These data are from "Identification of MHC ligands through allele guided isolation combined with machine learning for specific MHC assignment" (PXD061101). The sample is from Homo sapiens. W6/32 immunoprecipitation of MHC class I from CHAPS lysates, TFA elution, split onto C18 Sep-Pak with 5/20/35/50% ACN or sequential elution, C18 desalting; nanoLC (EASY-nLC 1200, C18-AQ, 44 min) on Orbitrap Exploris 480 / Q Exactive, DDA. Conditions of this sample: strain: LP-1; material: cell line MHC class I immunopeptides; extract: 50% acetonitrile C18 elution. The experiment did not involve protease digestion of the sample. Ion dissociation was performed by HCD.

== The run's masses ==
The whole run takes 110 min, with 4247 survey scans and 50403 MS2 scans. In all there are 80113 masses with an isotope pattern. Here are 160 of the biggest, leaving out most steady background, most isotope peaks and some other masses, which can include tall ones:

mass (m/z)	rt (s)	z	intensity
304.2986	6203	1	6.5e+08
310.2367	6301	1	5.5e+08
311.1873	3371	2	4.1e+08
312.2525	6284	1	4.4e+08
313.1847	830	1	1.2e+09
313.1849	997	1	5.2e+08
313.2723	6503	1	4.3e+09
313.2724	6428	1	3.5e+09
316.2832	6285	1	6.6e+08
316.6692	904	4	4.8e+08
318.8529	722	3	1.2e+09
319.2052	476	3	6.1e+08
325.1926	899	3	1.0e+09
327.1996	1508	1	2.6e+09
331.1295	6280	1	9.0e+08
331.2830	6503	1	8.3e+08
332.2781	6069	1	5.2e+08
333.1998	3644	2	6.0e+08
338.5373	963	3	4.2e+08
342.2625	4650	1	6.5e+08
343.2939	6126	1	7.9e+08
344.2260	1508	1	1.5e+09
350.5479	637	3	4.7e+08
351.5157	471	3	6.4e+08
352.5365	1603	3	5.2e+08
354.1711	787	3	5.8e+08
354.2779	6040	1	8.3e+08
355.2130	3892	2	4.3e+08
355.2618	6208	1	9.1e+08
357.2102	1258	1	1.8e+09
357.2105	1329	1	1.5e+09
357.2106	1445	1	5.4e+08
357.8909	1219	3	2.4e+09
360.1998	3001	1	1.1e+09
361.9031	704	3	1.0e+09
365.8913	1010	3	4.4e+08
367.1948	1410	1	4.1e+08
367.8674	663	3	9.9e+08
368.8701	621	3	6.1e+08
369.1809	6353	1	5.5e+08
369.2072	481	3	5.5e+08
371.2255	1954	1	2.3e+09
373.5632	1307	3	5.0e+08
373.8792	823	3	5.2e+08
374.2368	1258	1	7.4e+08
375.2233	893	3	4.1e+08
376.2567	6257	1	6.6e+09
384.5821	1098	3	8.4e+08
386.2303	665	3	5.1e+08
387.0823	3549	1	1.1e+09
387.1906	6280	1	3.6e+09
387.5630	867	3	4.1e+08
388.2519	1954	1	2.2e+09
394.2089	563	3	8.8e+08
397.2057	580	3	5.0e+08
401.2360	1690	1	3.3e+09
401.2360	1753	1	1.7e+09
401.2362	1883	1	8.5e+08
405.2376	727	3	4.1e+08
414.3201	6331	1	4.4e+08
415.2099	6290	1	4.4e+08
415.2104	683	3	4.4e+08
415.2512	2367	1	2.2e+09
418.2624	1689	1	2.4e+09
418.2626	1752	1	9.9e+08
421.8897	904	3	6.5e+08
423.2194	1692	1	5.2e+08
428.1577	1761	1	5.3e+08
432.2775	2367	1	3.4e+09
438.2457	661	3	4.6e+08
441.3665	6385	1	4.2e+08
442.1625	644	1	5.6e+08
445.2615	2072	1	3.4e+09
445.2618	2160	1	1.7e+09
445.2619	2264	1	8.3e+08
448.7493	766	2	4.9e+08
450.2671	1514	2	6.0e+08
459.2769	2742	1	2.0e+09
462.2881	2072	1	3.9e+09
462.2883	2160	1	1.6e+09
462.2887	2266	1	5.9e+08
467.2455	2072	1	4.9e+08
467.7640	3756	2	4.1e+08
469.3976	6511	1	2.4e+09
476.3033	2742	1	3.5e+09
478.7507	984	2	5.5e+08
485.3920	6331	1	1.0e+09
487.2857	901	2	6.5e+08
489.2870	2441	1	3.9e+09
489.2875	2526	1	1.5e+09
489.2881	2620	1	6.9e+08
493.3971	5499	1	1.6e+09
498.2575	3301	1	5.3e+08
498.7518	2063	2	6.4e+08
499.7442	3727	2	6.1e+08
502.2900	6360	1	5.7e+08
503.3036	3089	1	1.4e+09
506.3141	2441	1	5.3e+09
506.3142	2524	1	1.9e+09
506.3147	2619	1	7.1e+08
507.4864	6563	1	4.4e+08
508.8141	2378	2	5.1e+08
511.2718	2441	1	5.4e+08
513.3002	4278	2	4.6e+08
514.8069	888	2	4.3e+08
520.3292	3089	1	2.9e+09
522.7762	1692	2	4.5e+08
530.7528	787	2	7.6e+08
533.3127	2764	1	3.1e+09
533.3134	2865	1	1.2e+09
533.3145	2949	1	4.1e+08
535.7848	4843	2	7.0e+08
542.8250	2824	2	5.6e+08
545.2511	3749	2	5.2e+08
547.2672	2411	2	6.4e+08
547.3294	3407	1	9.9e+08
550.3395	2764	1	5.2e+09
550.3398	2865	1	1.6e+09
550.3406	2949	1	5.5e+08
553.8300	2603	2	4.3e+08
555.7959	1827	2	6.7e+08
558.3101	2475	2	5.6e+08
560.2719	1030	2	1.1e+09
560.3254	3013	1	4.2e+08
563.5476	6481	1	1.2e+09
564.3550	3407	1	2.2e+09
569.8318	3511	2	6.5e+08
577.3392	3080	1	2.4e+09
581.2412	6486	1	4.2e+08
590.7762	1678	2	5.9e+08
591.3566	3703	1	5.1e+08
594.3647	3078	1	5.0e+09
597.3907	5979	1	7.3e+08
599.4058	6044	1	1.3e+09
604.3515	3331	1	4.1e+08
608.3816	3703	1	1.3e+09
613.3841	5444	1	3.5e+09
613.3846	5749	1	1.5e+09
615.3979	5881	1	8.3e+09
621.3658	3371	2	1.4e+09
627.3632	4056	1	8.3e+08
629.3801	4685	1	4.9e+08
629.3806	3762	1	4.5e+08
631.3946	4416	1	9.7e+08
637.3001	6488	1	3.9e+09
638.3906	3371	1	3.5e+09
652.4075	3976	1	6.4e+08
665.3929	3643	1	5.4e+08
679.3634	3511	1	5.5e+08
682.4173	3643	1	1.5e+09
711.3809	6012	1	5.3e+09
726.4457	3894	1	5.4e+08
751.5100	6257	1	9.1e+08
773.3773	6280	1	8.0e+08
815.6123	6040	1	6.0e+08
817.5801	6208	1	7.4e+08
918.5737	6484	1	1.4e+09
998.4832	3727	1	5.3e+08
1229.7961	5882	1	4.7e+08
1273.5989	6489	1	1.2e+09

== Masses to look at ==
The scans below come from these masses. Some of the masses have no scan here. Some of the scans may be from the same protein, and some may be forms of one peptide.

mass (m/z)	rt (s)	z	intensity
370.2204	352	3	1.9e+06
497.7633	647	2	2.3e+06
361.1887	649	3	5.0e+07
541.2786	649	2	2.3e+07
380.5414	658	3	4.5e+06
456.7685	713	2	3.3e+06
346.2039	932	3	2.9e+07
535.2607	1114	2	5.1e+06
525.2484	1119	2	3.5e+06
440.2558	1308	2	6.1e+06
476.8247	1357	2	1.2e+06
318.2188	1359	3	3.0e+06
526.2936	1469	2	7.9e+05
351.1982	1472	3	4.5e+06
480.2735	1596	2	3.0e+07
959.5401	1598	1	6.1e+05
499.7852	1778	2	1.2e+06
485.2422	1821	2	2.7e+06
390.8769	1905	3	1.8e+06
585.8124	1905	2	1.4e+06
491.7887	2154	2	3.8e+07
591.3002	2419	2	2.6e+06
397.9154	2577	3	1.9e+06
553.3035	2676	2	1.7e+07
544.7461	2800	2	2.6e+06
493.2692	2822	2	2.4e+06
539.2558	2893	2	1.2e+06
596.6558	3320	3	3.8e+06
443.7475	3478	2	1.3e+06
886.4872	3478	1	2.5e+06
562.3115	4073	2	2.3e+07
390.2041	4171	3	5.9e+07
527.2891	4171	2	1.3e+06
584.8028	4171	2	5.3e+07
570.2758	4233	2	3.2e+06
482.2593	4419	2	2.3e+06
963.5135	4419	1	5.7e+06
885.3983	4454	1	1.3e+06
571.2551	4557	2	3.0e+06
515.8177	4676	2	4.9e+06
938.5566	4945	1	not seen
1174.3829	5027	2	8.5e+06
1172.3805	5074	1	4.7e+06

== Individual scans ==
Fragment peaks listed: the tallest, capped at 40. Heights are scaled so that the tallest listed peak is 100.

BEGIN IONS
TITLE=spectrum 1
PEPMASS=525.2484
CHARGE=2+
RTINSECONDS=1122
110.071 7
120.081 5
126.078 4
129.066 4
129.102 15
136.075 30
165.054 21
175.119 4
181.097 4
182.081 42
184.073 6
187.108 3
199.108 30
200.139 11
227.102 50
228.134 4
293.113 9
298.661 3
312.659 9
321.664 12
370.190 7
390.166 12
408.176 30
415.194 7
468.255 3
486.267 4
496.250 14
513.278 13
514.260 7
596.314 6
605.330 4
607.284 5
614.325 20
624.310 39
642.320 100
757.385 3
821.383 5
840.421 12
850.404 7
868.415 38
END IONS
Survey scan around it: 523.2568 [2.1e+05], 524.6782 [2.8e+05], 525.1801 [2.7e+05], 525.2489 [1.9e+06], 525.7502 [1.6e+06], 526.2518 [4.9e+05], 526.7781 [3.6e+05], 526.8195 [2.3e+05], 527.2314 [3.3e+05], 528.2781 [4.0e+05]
Sequence: EERVQPEY (confidence 0.99)
From: RAB6A-GEF complex partner protein 2 (RGP1, Q92546)
Ion assignments: 136.075 = Y immonium | 182.081 = y1 | 199.108 = PE-28 internal | 200.139 = VQ-28 internal | 227.102 = PE internal | 228.134 = VQ internal | 293.113 = y2-18 | 312.659 = b5-18(2+) | 321.664 = b5(2+) | 370.190 = b6(2+) | 390.166 = y3-18 | 408.176 = y3 | 415.194 = b3 | 486.267 = a4 | 496.250 = b4-18 | 513.278 = ERVQ internal | 514.260 = b4 | 614.325 = a5 | 624.310 = b5-18 | 642.320 = b5 | 840.421 = a7 | 850.404 = b7-18 | 868.415 = b7

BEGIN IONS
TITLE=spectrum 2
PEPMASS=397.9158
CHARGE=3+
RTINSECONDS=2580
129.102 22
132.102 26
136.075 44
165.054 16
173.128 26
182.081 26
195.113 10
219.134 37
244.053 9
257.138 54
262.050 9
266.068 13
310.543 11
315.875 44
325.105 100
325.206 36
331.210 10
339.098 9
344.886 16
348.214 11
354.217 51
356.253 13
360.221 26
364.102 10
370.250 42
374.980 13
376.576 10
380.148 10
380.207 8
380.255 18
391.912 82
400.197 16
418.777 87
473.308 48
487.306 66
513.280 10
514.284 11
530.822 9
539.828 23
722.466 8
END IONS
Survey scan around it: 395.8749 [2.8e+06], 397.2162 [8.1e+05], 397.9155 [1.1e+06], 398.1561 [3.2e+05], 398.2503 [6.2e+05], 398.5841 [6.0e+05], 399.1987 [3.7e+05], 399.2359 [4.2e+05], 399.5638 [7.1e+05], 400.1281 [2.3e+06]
Sequence: RVRLTLPHSI (confidence 0.90)
From: Ribosomal L1 domain-containing protein 1 (RSL1D1, O76021)
Ion assignments: 132.102 = y1 | 219.134 = y2 | 370.250 = b6(2+) | 391.912 = p-18(3+) | 418.777 = b7(2+) | 487.306 = b8(2+) | 530.822 = b9(2+) | 722.466 = b6-17

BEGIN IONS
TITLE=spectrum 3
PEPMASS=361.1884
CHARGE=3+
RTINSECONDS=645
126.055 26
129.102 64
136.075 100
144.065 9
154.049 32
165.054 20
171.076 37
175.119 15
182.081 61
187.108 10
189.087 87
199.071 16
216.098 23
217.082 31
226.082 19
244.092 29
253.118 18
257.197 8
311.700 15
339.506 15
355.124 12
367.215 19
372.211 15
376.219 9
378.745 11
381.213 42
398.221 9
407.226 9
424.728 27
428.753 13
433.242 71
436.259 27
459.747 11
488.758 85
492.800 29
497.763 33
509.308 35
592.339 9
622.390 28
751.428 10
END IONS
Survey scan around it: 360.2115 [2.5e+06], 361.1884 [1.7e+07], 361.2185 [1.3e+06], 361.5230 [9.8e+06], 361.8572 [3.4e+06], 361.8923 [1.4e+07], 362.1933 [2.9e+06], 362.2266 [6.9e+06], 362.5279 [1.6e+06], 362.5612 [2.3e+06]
Sequence: SENELKKAY (confidence 0.99)
From: DnaJ homolog subfamily A member 2 (DNAJA2, O60884)
Ion assignments: 136.075 = Y immonium | 182.081 = y1 | 189.087 = a2 | 199.071 = b2-18 | 216.098 = EN-28 internal | 217.082 = b2 | 226.082 = EN-18 internal | 244.092 = EN internal | 253.118 = y2 | 257.197 = KK internal | 311.700 = y5(2+) | 367.215 = y6-18(2+) | 376.219 = y6(2+) | 381.213 = y3 | 424.728 = y7-17(2+) | 433.242 = y7(2+) | 488.758 = y8-18(2+) | 497.763 = y8(2+) | 509.308 = y4 | 622.390 = y5 | 751.428 = y6

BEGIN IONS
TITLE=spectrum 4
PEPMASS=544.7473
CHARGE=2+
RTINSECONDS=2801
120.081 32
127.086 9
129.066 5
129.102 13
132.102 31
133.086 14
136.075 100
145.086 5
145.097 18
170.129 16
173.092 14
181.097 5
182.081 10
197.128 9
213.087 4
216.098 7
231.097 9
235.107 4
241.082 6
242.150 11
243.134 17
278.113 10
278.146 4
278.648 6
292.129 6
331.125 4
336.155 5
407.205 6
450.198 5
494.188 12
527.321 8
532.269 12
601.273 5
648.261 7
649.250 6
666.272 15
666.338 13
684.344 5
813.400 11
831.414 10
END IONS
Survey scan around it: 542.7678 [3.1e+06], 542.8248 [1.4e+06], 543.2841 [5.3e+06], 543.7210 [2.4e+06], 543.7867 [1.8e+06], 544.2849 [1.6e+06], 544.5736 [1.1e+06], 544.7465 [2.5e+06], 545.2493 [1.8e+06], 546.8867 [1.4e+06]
Sequence: TAYNTDYQL (confidence 0.99)
From: Myocyte-specific enhancer factor 2D (MEF2D, Q14814)
Ion assignments: 132.102 = y1 | 136.075 = Y immonium | 145.097 = a2 | 173.092 = b2 | 216.098 = NT internal | 235.107 = AY internal | 242.150 = y2-18 | 243.134 = y2-17 | 278.113 = YN internal | 292.129 = YQ internal | 331.125 = NTD internal | 336.155 = b3 | 450.198 = b4 | 494.188 = YNTD internal | 648.261 = b6-18 | 649.250 = b6-17 | 666.272 = b6

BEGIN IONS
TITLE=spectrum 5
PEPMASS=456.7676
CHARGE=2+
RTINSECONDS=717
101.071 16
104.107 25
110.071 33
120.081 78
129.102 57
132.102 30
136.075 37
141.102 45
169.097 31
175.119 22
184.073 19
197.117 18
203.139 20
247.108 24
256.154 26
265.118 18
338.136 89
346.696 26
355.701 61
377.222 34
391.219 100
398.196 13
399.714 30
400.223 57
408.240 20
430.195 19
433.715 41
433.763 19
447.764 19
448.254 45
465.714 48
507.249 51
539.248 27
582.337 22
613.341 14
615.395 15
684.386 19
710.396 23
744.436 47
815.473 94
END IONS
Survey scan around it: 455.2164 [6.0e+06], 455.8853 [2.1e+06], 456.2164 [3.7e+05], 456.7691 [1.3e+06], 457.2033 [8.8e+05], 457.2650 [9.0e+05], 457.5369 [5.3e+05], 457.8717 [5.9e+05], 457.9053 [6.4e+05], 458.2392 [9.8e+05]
Sequence: PAERKQAL (confidence 0.95)
From: Exportin-T (XPOT, O43592)
Ion assignments: 101.071 = Q immonium | 132.102 = y1 | 141.102 = a2 | 169.097 = b2 | 203.139 = y2 | 346.696 = b6-18(2+) | 355.701 = b6(2+) | 391.219 = b7(2+) | 408.240 = y7(2+) | 447.764 = p-18(2+) | 448.254 = p-17(2+) | 582.337 = b5 | 615.395 = y5 | 710.396 = b6 | 744.436 = y6 | 815.473 = y7

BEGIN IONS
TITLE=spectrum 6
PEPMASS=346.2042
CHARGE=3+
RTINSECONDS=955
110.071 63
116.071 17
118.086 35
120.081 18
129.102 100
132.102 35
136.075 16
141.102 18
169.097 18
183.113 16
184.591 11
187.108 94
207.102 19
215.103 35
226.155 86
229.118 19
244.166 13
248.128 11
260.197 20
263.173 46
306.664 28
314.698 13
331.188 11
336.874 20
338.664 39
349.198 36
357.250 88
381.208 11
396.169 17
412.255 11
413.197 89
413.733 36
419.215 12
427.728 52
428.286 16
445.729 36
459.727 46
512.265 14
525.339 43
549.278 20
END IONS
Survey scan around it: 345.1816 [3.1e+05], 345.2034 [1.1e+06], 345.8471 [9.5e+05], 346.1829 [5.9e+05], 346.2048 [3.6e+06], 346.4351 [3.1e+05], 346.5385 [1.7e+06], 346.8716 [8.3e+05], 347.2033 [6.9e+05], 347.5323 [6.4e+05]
Sequence: KM[+15.9949]HVPAPKL (confidence 0.99)
From: Ribosome biogenesis protein BOP1 (BOP1, Q14137)
Ion assignments: 110.071 = H immonium | 132.102 = y1 | 207.102 = b3(2+) | 260.197 = y2 | 263.173 = y5(2+) | 349.198 = b3-64 | 357.250 = y3 | 396.169 = b3-17 | 413.197 = b3 | 428.286 = y4 | 512.265 = b4 | 525.339 = y5

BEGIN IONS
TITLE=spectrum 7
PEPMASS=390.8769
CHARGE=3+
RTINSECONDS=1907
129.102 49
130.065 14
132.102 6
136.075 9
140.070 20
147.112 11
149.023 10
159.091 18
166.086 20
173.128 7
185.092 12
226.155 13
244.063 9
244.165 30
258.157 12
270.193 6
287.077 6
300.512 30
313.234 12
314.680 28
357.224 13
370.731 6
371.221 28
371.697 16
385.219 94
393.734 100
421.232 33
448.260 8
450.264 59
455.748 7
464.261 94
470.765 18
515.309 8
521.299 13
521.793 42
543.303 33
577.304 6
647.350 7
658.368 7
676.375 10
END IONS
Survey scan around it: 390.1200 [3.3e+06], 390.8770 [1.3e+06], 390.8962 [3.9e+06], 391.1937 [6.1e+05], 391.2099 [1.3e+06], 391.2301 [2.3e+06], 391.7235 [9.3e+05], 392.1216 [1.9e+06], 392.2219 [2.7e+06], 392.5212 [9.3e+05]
Sequence: ETVVRYEKF (confidence 0.90)
From: Exportin-T (XPOT, O43592)
Ion assignments: 136.075 = Y immonium | 166.086 = y1 | 371.697 = y5(2+) | 421.232 = y6(2+) | 470.765 = y7(2+)

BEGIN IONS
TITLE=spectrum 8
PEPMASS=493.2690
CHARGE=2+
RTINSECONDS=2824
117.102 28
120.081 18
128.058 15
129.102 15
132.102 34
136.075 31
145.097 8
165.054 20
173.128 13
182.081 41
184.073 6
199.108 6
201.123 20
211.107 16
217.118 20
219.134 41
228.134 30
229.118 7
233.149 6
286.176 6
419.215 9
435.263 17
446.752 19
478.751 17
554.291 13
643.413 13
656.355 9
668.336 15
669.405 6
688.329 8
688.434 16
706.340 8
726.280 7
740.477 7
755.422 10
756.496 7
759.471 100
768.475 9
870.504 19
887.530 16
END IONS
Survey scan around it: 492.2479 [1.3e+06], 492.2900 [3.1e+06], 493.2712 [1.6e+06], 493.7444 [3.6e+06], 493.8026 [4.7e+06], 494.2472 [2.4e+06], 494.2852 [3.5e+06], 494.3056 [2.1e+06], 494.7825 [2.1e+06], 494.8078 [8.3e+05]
Sequence: TPINQNVSL (confidence 0.99)
From: Endoplasmic reticulum membrane sensor NFE2L1 (NFE2L1, Q14494)
Ion assignments: 132.102 = y1 | 199.108 = b2 | 201.123 = y2-18 | 219.134 = y2 | 554.291 = b5 | 668.336 = b6

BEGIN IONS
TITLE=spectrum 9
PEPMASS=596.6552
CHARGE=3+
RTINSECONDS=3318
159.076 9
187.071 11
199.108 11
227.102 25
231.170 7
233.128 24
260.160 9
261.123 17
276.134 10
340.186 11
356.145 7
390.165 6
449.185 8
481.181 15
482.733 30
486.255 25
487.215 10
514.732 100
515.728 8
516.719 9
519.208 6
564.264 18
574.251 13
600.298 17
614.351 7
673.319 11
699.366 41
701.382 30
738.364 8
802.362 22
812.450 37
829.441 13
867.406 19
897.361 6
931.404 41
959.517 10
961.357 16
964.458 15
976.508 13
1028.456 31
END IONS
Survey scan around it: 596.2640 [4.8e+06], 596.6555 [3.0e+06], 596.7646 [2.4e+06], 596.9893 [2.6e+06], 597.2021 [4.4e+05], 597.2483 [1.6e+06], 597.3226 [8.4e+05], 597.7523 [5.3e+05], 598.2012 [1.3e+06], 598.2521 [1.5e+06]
Sequence: ADDGKIVIFQSKPEIQ (confidence 0.99)
From: Transmembrane protein 59 (TMEM59, Q9BXS4)
Ion assignments: 159.076 = a2 | 187.071 = b2 | 260.160 = y2 | 340.186 = PEI internal | 486.255 = y4 | 487.215 = b5 | 600.298 = b6 | 614.351 = y5 | 699.366 = b7 | 701.382 = y6 | 812.450 = b8 | 829.441 = y7 | 959.517 = b9 | 976.508 = y8

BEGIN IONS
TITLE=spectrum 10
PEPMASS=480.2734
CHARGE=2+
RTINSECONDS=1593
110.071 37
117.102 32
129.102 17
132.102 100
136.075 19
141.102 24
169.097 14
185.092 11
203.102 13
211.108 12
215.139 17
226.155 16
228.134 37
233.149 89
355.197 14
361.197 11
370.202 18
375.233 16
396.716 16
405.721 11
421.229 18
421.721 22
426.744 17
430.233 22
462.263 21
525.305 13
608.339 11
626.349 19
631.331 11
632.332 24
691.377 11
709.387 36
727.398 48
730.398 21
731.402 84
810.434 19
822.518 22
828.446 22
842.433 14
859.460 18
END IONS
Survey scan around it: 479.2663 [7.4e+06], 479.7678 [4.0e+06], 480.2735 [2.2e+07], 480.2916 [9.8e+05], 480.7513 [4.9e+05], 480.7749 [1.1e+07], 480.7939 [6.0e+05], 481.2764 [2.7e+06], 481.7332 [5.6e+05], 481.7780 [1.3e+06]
Sequence: APKVETTTL (confidence 0.99)
From: Syndecan-2 (SDC2, P34741)
Ion assignments: 132.102 = y1 | 141.102 = a2 | 169.097 = b2 | 185.092 = TT-18 internal | 203.102 = TT internal | 215.139 = y2-18 | 226.155 = PK internal | 233.149 = y2 | 355.197 = b7-18(2+) | 405.721 = b8-18(2+) | 525.305 = b5 | 608.339 = b6-18 | 626.349 = b6 | 709.387 = b7-18 | 727.398 = b7 | 810.434 = b8-18 | 828.446 = b8

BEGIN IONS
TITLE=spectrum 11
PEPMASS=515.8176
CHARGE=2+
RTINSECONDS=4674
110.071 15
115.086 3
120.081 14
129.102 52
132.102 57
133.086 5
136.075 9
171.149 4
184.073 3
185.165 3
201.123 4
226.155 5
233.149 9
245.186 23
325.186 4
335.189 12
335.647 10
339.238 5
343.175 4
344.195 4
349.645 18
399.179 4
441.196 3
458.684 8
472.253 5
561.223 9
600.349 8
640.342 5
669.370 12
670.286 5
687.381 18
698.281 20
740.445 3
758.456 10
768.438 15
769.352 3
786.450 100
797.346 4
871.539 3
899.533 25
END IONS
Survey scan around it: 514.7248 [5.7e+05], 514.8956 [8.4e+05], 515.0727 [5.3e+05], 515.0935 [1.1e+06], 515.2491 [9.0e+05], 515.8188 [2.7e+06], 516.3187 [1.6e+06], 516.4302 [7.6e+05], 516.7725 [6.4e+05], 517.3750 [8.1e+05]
Sequence: KPINFSVIL (confidence 0.99)
From: Nucleolar complex protein 2 homolog (NOC2L, Q9Y3T9)
Ion assignments: 120.081 = F immonium | 132.102 = y1 | 226.155 = b2 | 245.186 = y2 | 325.186 = PIN internal | 335.189 = b6-18(2+) | 339.238 = b3 | 344.195 = b6(2+) | 472.253 = PINF internal | 600.349 = b5 | 669.370 = b6-18 | 687.381 = b6 | 758.456 = a7 | 768.438 = b7-18 | 786.450 = b7 | 871.539 = a8 | 899.533 = b8

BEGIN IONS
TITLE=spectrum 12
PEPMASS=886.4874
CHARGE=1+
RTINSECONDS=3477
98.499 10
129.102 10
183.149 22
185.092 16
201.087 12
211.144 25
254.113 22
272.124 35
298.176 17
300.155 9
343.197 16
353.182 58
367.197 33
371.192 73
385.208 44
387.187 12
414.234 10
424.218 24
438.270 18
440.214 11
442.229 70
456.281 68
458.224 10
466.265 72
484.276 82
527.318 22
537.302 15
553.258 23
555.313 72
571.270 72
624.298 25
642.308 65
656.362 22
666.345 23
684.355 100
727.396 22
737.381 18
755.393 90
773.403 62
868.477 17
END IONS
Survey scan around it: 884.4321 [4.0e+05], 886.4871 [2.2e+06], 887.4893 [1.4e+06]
Sequence: IPSSVAEAL (confidence 0.99)
From: Protection of telomeres protein 1 (POT1, Q9NUX5)
Ion assignments: 183.149 = a2 | 185.092 = PS internal | 201.087 = AE internal | 211.144 = b2 | 254.113 = PSS-18 internal | 272.124 = PSS internal | 298.176 = b3 | 300.155 = VAE internal | 367.197 = b4-18 | 371.192 = PSSV internal | 385.208 = b4 | 387.187 = SVAE internal | 442.229 = PSSVA internal | 456.281 = a5 | 466.265 = b5-18 | 484.276 = b5 | 527.318 = a6 | 537.302 = b6-18 | 555.313 = b6 | 571.270 = PSSVAE internal | 656.362 = a7 | 666.345 = b7-18 | 684.355 = b7 | 727.396 = a8 | 737.381 = b8-18 | 755.393 = b8 | 773.403 = y8 | 868.477 = p-18

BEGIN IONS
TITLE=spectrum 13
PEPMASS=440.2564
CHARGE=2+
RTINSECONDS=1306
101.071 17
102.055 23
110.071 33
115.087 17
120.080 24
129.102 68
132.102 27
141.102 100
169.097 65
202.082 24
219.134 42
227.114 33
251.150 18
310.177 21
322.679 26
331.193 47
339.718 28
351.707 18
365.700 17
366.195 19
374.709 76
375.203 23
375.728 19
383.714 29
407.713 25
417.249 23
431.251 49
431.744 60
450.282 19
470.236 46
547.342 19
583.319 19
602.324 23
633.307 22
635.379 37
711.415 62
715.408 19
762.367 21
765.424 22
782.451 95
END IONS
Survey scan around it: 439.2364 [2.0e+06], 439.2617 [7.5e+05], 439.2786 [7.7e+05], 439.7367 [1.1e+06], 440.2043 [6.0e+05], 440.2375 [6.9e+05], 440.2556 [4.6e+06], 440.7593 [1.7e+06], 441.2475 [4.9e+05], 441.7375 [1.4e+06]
Sequence: PAKLHNSL (confidence 0.99)
From: Vigilin (HDLBP, Q00341)
Ion assignments: 110.071 = H immonium | 132.102 = y1 | 141.102 = a2 | 169.097 = b2 | 202.082 = NS internal | 219.134 = y2 | 251.150 = LH internal | 322.679 = b6-17(2+) | 331.193 = b6(2+) | 365.700 = b7-18(2+) | 366.195 = b7-17(2+) | 374.709 = b7(2+) | 431.251 = p-18(2+) | 431.744 = p-17(2+) | 450.282 = AKLH internal | 470.236 = y4 | 583.319 = y5 | 711.415 = y6 | 765.424 = y7-17 | 782.451 = y7

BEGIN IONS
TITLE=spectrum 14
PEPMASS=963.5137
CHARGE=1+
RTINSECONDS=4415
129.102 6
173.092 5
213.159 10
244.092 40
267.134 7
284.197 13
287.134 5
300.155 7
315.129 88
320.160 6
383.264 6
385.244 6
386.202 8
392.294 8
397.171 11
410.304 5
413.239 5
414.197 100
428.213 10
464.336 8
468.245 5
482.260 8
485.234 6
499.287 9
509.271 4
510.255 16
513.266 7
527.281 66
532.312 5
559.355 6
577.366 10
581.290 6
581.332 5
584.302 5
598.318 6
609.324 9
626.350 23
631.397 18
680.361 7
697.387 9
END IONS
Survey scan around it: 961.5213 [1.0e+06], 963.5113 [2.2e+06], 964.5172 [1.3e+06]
Sequence: NEAVLVATF (confidence 0.99)
From: Echinoderm microtubule-associated protein-like 2 (EML2, O95834)
Ion assignments: 173.092 = AT internal | 213.159 = VL internal | 244.092 = b2 | 267.134 = y2 | 284.197 = AVL internal | 287.134 = a3 | 300.155 = EAV internal | 315.129 = b3 | 320.160 = y3-18 | 383.264 = AVLV internal | 385.244 = LVAT internal | 386.202 = a4 | 397.171 = b4-17 | 413.239 = EAVL internal | 414.197 = b4 | 499.287 = a5 | 509.271 = b5-18 | 510.255 = b5-17 | 527.281 = b5 | 532.312 = y5-18 | 609.324 = b6-17 | 626.350 = b6 | 680.361 = b7-17 | 697.387 = b7

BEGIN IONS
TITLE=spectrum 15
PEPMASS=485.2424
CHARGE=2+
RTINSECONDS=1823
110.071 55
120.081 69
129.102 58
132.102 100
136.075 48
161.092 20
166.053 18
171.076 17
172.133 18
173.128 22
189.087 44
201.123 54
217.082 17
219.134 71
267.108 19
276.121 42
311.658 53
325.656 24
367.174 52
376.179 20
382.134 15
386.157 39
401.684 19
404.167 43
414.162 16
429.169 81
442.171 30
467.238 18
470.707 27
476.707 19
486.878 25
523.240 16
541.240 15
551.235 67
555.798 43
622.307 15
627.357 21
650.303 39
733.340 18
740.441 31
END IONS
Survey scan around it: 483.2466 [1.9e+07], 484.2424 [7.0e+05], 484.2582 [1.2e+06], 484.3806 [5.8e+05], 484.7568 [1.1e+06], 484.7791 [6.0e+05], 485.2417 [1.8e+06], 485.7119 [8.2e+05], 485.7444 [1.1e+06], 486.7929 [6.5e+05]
Sequence: HEHFVTSL (confidence 0.95)
From: Platelet-activating factor acetylhydrolase IB subunit beta (PAFAH1B1, P43034)
Ion assignments: 110.071 = H immonium | 120.081 = F immonium | 132.102 = y1 | 161.092 = TS-28 internal | 171.076 = TS-18 internal | 189.087 = TS internal | 201.123 = y2-18 | 219.134 = y2 | 267.108 = b2 | 276.121 = b4(2+) | 325.656 = b5(2+) | 367.174 = b6-18(2+) | 376.179 = b6(2+) | 386.157 = b3-18 | 404.167 = b3 | 523.240 = a4 | 551.235 = b4 | 622.307 = a5 | 650.303 = b5 | 733.340 = b6-18

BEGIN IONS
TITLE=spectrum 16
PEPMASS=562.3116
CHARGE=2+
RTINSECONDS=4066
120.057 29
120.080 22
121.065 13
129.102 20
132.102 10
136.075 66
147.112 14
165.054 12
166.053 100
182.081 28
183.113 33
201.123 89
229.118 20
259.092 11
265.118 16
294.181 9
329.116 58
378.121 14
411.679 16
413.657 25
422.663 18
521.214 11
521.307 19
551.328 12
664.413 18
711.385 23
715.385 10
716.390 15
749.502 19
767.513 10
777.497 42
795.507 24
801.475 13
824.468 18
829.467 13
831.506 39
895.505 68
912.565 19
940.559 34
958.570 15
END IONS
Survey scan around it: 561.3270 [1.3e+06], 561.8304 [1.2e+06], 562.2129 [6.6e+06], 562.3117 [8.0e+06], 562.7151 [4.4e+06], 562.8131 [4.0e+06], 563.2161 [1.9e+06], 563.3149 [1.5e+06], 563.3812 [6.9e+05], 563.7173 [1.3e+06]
Sequence: EVAIRLLYM[+15.9949] (confidence 0.99)
From: Exportin-T (XPOT, O43592)
Ion assignments: 136.075 = Y immonium | 166.053 = y1 | 201.123 = a2 | 229.118 = b2 | 265.118 = y2-64 | 329.116 = y2 | 551.328 = b5-18 | 664.413 = b6-18 | 711.385 = y5 | 767.513 = a7 | 777.497 = b7-18 | 795.507 = b7 | 824.468 = y6 | 831.506 = y7-64 | 895.505 = y7 | 940.559 = b8-18 | 958.570 = b8

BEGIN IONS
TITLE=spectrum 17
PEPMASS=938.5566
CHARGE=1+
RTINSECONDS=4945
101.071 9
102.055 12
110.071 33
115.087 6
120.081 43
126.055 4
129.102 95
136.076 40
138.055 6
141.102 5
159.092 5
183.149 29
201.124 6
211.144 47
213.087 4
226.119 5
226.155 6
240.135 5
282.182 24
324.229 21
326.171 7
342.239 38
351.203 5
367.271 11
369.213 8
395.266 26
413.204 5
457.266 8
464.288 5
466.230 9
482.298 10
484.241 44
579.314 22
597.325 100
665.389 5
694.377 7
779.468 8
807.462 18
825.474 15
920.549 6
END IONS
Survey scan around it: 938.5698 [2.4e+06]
Sequence: LPLASDPLL (confidence 0.99)
From: Transcription factor EB (TFEB, P19484)
Ion assignments: 183.149 = a2 | 211.144 = b2 | 213.087 = DP internal | 282.182 = PLA internal | 324.229 = b3 | 326.171 = DPL internal | 342.239 = y3 | 367.271 = a4 | 369.213 = PLAS internal | 395.266 = b4 | 413.204 = SDPL internal | 457.266 = y4 | 464.288 = b5-18 | 482.298 = b5 | 484.241 = PLASD internal | 579.314 = b6-18 | 597.325 = b6 | 694.377 = b7 | 779.468 = a8 | 807.462 = b8 | 825.474 = y8 | 920.549 = p-18

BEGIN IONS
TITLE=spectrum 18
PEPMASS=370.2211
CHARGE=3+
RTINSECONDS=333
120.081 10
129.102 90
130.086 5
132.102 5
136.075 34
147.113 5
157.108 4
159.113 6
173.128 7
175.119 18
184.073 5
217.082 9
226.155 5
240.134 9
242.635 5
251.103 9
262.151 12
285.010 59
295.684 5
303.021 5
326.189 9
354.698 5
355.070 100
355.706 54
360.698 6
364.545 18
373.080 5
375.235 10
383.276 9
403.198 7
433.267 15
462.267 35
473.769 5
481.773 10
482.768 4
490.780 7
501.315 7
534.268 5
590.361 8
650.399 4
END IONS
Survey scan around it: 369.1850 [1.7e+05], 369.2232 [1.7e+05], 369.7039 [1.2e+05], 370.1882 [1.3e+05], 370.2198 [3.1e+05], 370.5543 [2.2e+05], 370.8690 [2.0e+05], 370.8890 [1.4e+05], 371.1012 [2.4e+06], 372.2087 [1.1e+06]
Sequence: KQYVKSLSR (confidence 0.99)
From: EEF1A lysine methyltransferase 2 (EEF1AKMT2, Q5JPI9)
Ion assignments: 120.081 = b2-18(2+) | 136.075 = Y immonium | 157.108 = y1-18 | 175.119 = y1 | 240.134 = b2-17 | 262.151 = y2 | 295.684 = y5(2+) | 364.545 = p-17(3+) | 375.235 = y3 | 403.198 = b3-17 | 462.267 = y4 | 481.773 = y8-18(2+) | 490.780 = y8(2+) | 590.361 = y5

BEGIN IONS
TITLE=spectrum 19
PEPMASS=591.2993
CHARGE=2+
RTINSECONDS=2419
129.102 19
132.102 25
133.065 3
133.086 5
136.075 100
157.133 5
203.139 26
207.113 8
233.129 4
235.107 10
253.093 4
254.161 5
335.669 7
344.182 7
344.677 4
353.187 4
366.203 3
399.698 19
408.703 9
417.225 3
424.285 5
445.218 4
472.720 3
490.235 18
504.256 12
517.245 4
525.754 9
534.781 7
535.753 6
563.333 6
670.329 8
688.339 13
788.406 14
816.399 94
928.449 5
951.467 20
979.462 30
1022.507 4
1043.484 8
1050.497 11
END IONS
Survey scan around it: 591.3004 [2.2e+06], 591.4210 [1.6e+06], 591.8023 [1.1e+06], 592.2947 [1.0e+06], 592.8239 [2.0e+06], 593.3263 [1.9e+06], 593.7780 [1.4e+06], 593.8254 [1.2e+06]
Sequence: RPYSPSQYAL (confidence 0.99)
From: Endoplasmic reticulum membrane sensor NFE2L1 (NFE2L1, Q14494)
Ion assignments: 132.102 = y1 | 136.075 = Y immonium | 203.139 = y2 | 207.113 = YA-28 internal | 235.107 = YA internal | 254.161 = b2 | 335.669 = b6-18(2+) | 344.677 = b6(2+) | 366.203 = y3 | 399.698 = b7-18(2+) | 408.703 = b7(2+) | 417.225 = b3 | 490.235 = b8(2+) | 504.256 = b4 | 517.245 = b9-17(2+) | 525.754 = b9(2+) | 670.329 = b6-18 | 688.339 = b6 | 788.406 = a7 | 816.399 = b7 | 928.449 = y8 | 951.467 = a8 | 979.462 = b8 | 1022.507 = a9 | 1050.497 = b9

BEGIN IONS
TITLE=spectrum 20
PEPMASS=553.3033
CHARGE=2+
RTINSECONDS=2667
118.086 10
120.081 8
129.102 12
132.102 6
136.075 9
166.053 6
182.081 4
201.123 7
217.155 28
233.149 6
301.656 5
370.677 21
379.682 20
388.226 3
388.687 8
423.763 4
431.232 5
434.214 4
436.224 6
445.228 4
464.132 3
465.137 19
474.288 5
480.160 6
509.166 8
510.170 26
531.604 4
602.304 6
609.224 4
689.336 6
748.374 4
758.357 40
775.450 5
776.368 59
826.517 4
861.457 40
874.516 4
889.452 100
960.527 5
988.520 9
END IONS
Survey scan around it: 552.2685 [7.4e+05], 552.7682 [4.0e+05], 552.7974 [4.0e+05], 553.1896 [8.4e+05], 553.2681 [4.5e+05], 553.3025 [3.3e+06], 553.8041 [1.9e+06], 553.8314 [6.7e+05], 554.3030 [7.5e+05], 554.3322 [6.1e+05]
Sequence: NRYPASSLVV (confidence 0.99)
From: Transmembrane protein 59 (TMEM59, Q9BXS4)
Ion assignments: 118.086 = y1 | 136.075 = Y immonium | 201.123 = SL internal | 217.155 = y2 | 301.656 = b5(2+) | 379.682 = b7-18(2+) | 388.687 = b7(2+) | 434.214 = b3 | 436.224 = b8-18(2+) | 445.228 = b8(2+) | 602.304 = b5 | 689.336 = b6 | 748.374 = a7 | 758.357 = b7-18 | 776.368 = b7 | 861.457 = a8 | 889.452 = b8 | 960.527 = a9 | 988.520 = b9

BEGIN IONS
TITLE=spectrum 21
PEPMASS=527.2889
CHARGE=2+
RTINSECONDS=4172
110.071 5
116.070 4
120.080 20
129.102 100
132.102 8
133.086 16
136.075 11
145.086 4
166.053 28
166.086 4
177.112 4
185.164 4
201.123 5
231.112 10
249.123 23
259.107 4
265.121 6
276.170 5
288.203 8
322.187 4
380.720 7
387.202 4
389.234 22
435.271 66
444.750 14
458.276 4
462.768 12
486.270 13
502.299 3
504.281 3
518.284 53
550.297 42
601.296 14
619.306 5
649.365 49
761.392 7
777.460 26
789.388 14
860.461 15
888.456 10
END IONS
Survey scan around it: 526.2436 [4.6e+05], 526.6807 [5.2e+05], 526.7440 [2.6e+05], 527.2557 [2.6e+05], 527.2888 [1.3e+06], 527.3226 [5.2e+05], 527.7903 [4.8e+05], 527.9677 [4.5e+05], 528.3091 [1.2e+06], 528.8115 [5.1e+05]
Sequence: EFKVDIRF (confidence 0.99)
From: Vigilin (HDLBP, Q00341)
Ion assignments: 120.080 = F immonium | 166.086 = y1 | 249.123 = a2 | 259.107 = b2-18 | 276.170 = FK internal | 322.187 = y2 | 380.720 = y6-17(2+) | 387.202 = b3-18 | 389.234 = y6(2+) | 435.271 = y3 | 444.750 = b7(2+) | 462.768 = y7(2+) | 486.270 = b4-18 | 504.281 = b4 | 518.284 = p-18(2+) | 550.297 = y4 | 601.296 = b5-18 | 619.306 = b5 | 649.365 = y5 | 777.460 = y6

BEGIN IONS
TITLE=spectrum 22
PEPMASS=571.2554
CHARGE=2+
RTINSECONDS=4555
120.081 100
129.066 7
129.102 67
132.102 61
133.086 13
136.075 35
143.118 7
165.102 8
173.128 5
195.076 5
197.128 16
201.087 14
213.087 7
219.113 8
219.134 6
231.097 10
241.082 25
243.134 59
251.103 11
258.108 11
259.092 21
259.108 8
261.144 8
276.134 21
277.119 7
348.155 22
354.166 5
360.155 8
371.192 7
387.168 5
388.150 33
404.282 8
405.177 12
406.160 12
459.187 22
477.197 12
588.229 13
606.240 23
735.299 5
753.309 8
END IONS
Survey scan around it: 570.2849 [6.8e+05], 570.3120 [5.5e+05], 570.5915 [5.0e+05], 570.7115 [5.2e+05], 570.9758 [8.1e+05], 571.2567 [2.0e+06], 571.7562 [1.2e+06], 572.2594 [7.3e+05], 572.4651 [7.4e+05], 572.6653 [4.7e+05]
Sequence: EEFAEFQEL (confidence 0.99)
From: Protein MIX23 (MIX23, Q4VC31)
Ion assignments: 120.081 = F immonium | 132.102 = y1 | 201.087 = AE internal | 219.113 = FA internal | 231.097 = a2 | 241.082 = b2-18 | 243.134 = y2-18 | 258.108 = QE internal | 259.092 = b2 | 259.108 = EF-18 internal | 261.144 = y2 | 276.134 = FQ internal | 277.119 = EF internal | 348.155 = EFA internal | 371.192 = y3-18 | 387.168 = EFQ-18 internal | 388.150 = b3-18 | 405.177 = EFQ internal | 406.160 = b3 | 459.187 = b4-18 | 477.197 = b4 | 588.229 = b5-18 | 606.240 = b5 | 735.299 = b6-18 | 753.309 = b6

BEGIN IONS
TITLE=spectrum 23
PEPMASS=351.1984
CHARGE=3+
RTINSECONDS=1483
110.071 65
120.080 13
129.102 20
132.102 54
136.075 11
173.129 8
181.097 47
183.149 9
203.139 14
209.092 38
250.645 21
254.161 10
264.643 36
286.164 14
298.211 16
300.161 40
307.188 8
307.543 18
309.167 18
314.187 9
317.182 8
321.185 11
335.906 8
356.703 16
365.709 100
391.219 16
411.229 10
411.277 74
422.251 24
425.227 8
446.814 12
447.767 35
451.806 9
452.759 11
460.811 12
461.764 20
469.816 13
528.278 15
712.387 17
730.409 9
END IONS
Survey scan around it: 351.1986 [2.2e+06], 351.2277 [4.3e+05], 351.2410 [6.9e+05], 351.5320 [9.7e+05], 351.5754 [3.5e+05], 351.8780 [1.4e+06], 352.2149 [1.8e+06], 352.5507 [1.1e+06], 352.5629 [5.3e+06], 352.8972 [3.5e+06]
Sequence: [-17.0265]-QPLPRHHAL (confidence 0.99)
From: Plexin-B1 (PLXNB1, O43157)
Ion assignments: 110.071 = H immonium | 132.102 = y1 | 181.097 = a2 | 203.139 = y2 | 209.092 = b2 | 254.161 = PR internal | 314.187 = y8(3+) | 317.182 = y5(2+) | 365.709 = y6(2+) | 391.219 = PRH internal | 422.251 = y7(2+) | 425.227 = b7(2+) | 528.278 = PRHH internal | 712.387 = b6 | 730.409 = y6

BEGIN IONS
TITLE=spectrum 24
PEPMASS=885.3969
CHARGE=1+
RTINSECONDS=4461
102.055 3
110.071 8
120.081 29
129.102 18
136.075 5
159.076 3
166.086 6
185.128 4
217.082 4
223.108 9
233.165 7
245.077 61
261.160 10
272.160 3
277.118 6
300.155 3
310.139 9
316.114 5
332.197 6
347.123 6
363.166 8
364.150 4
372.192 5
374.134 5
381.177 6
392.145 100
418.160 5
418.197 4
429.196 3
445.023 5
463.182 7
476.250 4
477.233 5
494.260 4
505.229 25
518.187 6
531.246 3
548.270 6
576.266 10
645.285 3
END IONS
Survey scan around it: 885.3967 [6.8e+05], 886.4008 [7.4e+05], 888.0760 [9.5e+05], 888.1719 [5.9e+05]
Sequence: DEFLASGF (confidence 0.95)
From: Nucleolar complex protein 2 homolog (NOC2L, Q9Y3T9)
Ion assignments: 102.055 = E immonium | 120.081 = F immonium | 159.076 = AS internal | 166.086 = y1 | 185.128 = LA internal | 217.082 = a2 | 223.108 = y2 | 233.165 = FL-28 internal | 245.077 = b2 | 261.160 = FL internal | 272.160 = LAS internal | 277.118 = EF internal | 310.139 = y3 | 332.197 = FLA internal | 363.166 = y4-18 | 364.150 = a3 | 381.177 = y4 | 392.145 = b3 | 476.250 = y5-18 | 477.233 = a4 | 494.260 = y5 | 505.229 = b4 | 548.270 = a5 | 576.266 = b5 | 645.285 = b6-18

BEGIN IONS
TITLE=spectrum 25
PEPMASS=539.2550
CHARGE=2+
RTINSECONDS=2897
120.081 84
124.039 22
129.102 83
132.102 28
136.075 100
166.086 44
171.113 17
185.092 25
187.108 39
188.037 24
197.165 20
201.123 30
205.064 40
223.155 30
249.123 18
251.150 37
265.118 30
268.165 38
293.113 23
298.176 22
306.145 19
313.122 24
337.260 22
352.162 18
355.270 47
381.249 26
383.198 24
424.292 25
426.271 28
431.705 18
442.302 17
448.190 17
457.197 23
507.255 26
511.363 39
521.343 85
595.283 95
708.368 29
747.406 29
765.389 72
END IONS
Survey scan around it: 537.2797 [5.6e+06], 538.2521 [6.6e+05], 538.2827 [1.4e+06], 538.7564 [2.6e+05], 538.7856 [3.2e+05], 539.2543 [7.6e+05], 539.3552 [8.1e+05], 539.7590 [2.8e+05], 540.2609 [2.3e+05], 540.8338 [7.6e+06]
Sequence: HITDQIGM[+15.9949]F (confidence 0.99)
From: Aspartate aminotransferase, mitochondrial (GOT2, P00505) (or a close relative)
Ion assignments: 120.081 = F immonium | 166.086 = y1 | 223.155 = a2 | 249.123 = y2-64 | 251.150 = b2 | 306.145 = y3-64 | 313.122 = y2 | 383.198 = b7(2+) | 507.255 = p-64(2+) | 595.283 = b5 | 708.368 = b6 | 765.389 = b7

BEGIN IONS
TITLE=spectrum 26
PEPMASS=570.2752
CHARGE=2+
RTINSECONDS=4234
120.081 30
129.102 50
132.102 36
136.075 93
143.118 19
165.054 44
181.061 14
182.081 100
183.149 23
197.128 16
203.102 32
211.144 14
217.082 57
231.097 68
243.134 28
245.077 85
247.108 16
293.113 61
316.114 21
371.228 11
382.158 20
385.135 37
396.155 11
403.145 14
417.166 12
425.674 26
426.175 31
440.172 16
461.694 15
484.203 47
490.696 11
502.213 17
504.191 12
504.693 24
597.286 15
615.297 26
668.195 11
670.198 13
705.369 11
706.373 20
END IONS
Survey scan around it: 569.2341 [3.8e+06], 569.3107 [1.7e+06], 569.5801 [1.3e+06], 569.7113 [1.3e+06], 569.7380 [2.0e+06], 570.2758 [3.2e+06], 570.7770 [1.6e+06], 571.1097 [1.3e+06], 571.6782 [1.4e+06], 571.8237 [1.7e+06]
Sequence: DEASVLITEY (confidence 0.99)
From: Kinetochore-associated protein 1 (KNTC1, P50748)
Ion assignments: 136.075 = Y immonium | 182.081 = y1 | 203.102 = TE-28 internal | 217.082 = a2 | 231.097 = TE internal | 245.077 = b2 | 293.113 = y2-18 | 316.114 = b3 | 371.228 = ASVL internal | 385.135 = b4-18 | 403.145 = b4 | 484.203 = b5-18 | 502.213 = b5 | 597.286 = b6-18 | 615.297 = b6

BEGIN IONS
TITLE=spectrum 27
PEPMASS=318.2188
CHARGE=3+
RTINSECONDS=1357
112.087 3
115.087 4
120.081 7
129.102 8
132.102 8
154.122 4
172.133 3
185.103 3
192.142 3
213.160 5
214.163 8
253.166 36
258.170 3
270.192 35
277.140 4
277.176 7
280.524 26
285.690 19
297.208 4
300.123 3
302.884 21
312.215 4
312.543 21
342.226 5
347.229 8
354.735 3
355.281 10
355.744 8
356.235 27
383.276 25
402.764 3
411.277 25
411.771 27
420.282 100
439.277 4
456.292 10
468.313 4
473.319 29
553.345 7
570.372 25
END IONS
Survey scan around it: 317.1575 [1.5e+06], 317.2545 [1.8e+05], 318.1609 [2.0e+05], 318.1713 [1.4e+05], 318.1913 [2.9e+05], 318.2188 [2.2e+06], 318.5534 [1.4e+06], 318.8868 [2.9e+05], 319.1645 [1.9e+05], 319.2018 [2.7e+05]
Sequence: LRLPGRKL (confidence 0.99)
From: Integrator complex subunit 4 (INTS4, Q96HW7)
Ion assignments: 112.087 = R-17 immonium | 132.102 = y1 | 192.142 = b3(2+) | 253.166 = b2-17 | 270.192 = b2 | 277.176 = y5-17(2+) | 280.524 = y7(3+) | 285.690 = y5(2+) | 312.215 = p-18(3+) | 312.543 = p-17(3+) | 342.226 = GRK internal | 347.229 = b6(2+) | 355.281 = a3 | 383.276 = b3 | 402.764 = b7-17(2+) | 411.277 = b7(2+) | 411.771 = y7-17(2+) | 420.282 = y7(2+) | 439.277 = PGRK internal | 456.292 = y4-17 | 473.319 = y4 | 553.345 = y5-17 | 570.372 = y5

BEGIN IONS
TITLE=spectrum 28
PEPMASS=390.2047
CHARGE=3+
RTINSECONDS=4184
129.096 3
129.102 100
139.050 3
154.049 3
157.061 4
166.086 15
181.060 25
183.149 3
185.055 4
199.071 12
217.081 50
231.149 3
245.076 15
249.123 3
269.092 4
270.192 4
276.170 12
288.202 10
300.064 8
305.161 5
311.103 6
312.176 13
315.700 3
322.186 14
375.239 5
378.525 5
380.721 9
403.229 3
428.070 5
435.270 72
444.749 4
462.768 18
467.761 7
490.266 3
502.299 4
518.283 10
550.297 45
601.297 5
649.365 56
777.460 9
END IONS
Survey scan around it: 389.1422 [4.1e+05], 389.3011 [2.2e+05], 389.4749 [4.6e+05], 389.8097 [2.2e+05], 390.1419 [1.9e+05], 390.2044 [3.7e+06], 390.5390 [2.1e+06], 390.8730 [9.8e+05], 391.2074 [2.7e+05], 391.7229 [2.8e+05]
Compared with scan 21, this peptide measures about 115.03 Da heavier. Shared peaks include that scan's y1, y2, y3, y4, y5, y6 and y7(2+).
Sequence: DEFKVDIRF (confidence 0.99)
From: Vigilin (HDLBP, Q00341)
Ion assignments: 166.086 = y1 | 217.081 = a2 | 245.076 = b2 | 270.192 = IR internal | 276.170 = FK internal | 305.161 = y2-17 | 322.186 = y2 | 375.239 = FKV internal | 380.721 = y6-17(2+) | 435.270 = y3 | 462.768 = y7(2+) | 490.266 = FKVD internal | 518.283 = y8-18(2+) | 550.297 = y4 | 601.297 = b5-18 | 649.365 = y5 | 777.460 = y6

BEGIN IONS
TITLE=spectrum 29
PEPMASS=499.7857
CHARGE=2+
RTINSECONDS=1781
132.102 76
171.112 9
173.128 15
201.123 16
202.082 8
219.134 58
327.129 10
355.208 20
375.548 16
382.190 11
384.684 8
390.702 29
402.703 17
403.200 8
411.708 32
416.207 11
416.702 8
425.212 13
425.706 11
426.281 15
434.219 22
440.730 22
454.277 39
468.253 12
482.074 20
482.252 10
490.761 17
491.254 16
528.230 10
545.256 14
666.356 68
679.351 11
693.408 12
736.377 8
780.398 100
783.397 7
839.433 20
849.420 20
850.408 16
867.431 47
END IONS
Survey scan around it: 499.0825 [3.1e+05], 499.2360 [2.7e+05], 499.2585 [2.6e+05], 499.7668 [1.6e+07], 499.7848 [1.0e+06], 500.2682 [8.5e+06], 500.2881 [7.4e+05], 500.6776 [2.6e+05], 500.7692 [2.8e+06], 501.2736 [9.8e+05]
Sequence: RPPITQSSL (confidence 0.95)
From: RNA-binding protein 27 (RBM27, Q9P2N5)
Ion assignments: 132.102 = y1 | 201.123 = y2-18 | 219.134 = y2 | 416.207 = y4-18 | 434.219 = y4 | 693.408 = b6
Likely co-fragmented peptide: TPRVPDNSL, charge 2, m/z 499.77; its peaks: 355.208 = b3 | 454.277 = b4 | 545.256 = y5 | 666.356 = b6 | 780.398 = b7 | 867.431 = b8

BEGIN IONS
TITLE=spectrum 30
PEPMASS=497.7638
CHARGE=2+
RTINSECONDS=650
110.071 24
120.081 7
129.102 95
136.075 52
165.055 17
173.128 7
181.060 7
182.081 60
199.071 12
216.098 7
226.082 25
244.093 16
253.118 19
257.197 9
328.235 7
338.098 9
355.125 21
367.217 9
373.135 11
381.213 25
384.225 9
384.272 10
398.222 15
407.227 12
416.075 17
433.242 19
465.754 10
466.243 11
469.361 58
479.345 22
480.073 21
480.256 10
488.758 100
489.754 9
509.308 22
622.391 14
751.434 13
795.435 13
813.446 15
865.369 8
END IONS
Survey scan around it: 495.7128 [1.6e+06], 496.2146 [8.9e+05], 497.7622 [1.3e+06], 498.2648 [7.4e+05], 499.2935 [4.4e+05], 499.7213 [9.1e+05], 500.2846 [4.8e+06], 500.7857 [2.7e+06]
Against scan 3, this peptide measures about 87.03 Da lighter. The peaks in common include scan 3's y1, y2, y3, y4, y5, y6 and y7(2+).
Sequence: ENELKKAY (confidence 0.99)
From: DnaJ homolog subfamily A member 2 (DNAJA2, O60884)
Ion assignments: 136.075 = Y immonium | 182.081 = y1 | 216.098 = a2 | 226.082 = b2-18 | 244.093 = b2 | 253.118 = y2 | 257.197 = KK internal | 328.235 = KKA internal | 355.125 = b3-18 | 367.217 = y6-18(2+) | 373.135 = b3 | 381.213 = y3 | 398.222 = b7-18(2+) | 407.227 = b7(2+) | 433.242 = y7(2+) | 488.758 = p-18(2+) | 509.308 = y4 | 622.391 = y5 | 751.434 = y6 | 795.435 = b7-18 | 813.446 = b7

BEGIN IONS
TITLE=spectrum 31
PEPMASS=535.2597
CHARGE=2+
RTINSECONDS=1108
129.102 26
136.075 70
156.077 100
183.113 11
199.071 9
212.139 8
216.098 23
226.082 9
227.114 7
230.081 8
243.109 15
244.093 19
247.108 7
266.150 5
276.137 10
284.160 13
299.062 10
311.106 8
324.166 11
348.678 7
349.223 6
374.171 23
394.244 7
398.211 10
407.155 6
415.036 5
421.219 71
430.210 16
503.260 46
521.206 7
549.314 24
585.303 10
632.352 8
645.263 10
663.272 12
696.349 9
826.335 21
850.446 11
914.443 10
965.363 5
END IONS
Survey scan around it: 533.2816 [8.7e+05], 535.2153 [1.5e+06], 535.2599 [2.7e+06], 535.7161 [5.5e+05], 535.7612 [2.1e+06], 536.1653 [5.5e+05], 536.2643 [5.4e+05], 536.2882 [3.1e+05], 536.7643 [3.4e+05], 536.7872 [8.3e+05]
Sequence: [-17.0265]-QVYM[+15.9949]KPPAH (confidence 0.99)
From: Vigilin (HDLBP, Q00341)
Ion assignments: 136.075 = Y immonium | 156.077 = y1 | 183.113 = a2 | 227.114 = y2 | 266.150 = PPA internal | 276.137 = M[+15.9949]K internal | 311.106 = YM[+15.9949] internal | 324.166 = y3 | 348.678 = y6(2+) | 374.171 = b3 | 394.244 = KPPA internal | 398.211 = y7-64(2+) | 421.219 = y4 | 430.210 = y7(2+) | 503.260 = p-64(2+) | 521.206 = b4 | 549.314 = y5 | 585.303 = b5-64 | 632.352 = y6-64 | 696.349 = y6 | 850.446 = b8-64 | 914.443 = b8

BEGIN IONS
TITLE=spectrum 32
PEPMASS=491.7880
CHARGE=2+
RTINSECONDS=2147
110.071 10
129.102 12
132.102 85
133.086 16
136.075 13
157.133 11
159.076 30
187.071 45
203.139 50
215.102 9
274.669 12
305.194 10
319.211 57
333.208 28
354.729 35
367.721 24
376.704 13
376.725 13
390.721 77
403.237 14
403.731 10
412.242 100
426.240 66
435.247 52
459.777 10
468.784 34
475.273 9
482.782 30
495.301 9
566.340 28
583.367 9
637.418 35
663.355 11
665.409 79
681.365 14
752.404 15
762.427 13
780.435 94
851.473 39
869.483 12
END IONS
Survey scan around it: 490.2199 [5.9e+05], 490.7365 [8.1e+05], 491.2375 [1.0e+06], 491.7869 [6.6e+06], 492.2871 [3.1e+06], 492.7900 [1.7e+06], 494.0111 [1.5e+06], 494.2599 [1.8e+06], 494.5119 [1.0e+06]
Sequence: [-17.0265]-QVRKAVDAL (confidence 0.99)
From: Ribosomal L1 domain-containing protein 1 (RSL1D1, O76021)
Ion assignments: 132.102 = y1 | 159.076 = DA-28 internal | 187.071 = DA internal | 203.139 = y2 | 215.102 = VD internal | 274.669 = b5-18(2+) | 333.208 = b6(2+) | 390.721 = b7(2+) | 426.240 = b8(2+) | 482.782 = p-18(2+) | 495.301 = b4 | 566.340 = b5 | 637.418 = a6 | 665.409 = b6 | 762.427 = b7-18 | 780.435 = b7 | 851.473 = b8

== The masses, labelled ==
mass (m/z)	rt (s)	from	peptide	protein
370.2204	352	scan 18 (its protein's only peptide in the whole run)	KQYVKSLSR	EEF1AKMT2 (rests on one peptide)
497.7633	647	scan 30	ENELKKAY	DNAJA2
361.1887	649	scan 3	SENELKKAY	DNAJA2
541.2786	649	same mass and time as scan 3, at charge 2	SENELKKAY	DNAJA2
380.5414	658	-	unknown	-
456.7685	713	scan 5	PAERKQAL	XPOT
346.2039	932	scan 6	KM[+15.9949]HVPAPKL	BOP1
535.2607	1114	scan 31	[-17.0265]-QVYM[+15.9949]KPPAH	HDLBP
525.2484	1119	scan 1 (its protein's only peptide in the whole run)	EERVQPEY	RGP1 (rests on one peptide)
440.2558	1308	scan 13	PAKLHNSL	HDLBP
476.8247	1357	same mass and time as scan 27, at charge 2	LRLPGRKL	INTS4
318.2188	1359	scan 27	LRLPGRKL	INTS4
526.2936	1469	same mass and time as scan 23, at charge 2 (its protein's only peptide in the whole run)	[-17.0265]-QPLPRHHAL	PLXNB1 (rests on one peptide)
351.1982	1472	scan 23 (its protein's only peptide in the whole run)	[-17.0265]-QPLPRHHAL	PLXNB1 (rests on one peptide)
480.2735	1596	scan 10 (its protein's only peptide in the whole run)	APKVETTTL	SDC2 (rests on one peptide)
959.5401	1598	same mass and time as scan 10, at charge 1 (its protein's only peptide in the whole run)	APKVETTTL	SDC2 (rests on one peptide)
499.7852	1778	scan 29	RPPITQSSL	RBM27
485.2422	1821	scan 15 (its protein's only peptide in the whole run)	HEHFVTSL	PAFAH1B1 (rests on one peptide)
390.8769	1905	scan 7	ETVVRYEKF	XPOT
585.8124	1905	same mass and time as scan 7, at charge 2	ETVVRYEKF	XPOT
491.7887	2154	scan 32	[-17.0265]-QVRKAVDAL	RSL1D1
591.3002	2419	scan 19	RPYSPSQYAL	NFE2L1
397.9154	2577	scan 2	RVRLTLPHSI	RSL1D1
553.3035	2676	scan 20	NRYPASSLVV	TMEM59
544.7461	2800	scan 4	TAYNTDYQL	MEF2D
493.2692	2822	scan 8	TPINQNVSL	NFE2L1
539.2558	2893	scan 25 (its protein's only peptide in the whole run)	HITDQIGM[+15.9949]F	GOT2 (or a close relative) (rests on one peptide)
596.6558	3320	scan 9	ADDGKIVIFQSKPEIQ	TMEM59
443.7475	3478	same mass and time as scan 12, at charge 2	IPSSVAEAL	POT1
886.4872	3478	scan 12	IPSSVAEAL	POT1
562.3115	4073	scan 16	EVAIRLLYM[+15.9949]	XPOT
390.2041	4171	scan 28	DEFKVDIRF	HDLBP
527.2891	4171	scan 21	EFKVDIRF	HDLBP
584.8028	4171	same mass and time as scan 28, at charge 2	DEFKVDIRF	HDLBP
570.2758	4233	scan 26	DEASVLITEY	KNTC1
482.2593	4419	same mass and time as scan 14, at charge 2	NEAVLVATF	EML2
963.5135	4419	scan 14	NEAVLVATF	EML2
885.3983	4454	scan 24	DEFLASGF	NOC2L
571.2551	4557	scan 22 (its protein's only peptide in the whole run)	EEFAEFQEL	MIX23 (rests on one peptide)
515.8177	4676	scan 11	KPINFSVIL	NOC2L
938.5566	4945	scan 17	LPLASDPLL	TFEB
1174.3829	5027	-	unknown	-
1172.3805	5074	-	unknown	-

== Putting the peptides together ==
- Scans 2 and 32: 2 peptides of Ribosomal L1 domain-containing protein 1 (RSL1D1, O76021). These scans cover residues 35-43 and 79-88 of its 490 residues.
- Scans 3 and 30: 2 peptides of DnaJ homolog subfamily A member 2 (DNAJA2, O60884). These scans cover residues 20-28 of its 412 residues.
- Scans 5, 7 and 16: 3 peptides of Exportin-T (XPOT, O43592). These scans cover residues 447-455, 504-512 and 609-616 of its 962 residues.
- Scans 8 and 19: 2 peptides of Endoplasmic reticulum membrane sensor NFE2L1 (NFE2L1, Q14494). These scans cover residues 355-363 and 731-740 of its 772 residues.
- Scans 9 and 20: 2 peptides of Transmembrane protein 59 (TMEM59, Q9BXS4). These scans cover residues 172-187 and 289-298 of its 323 residues.
- Scans 11 and 24: 2 peptides of Nucleolar complex protein 2 homolog (NOC2L, Q9Y3T9). These scans cover residues 17-24 and 498-506 of its 749 residues.
- Scans 13, 21, 28 and 31: 4 peptides of Vigilin (HDLBP, Q00341). These scans cover residues 661-668, 1155-1163 and 1208-1216 of its 1268 residues.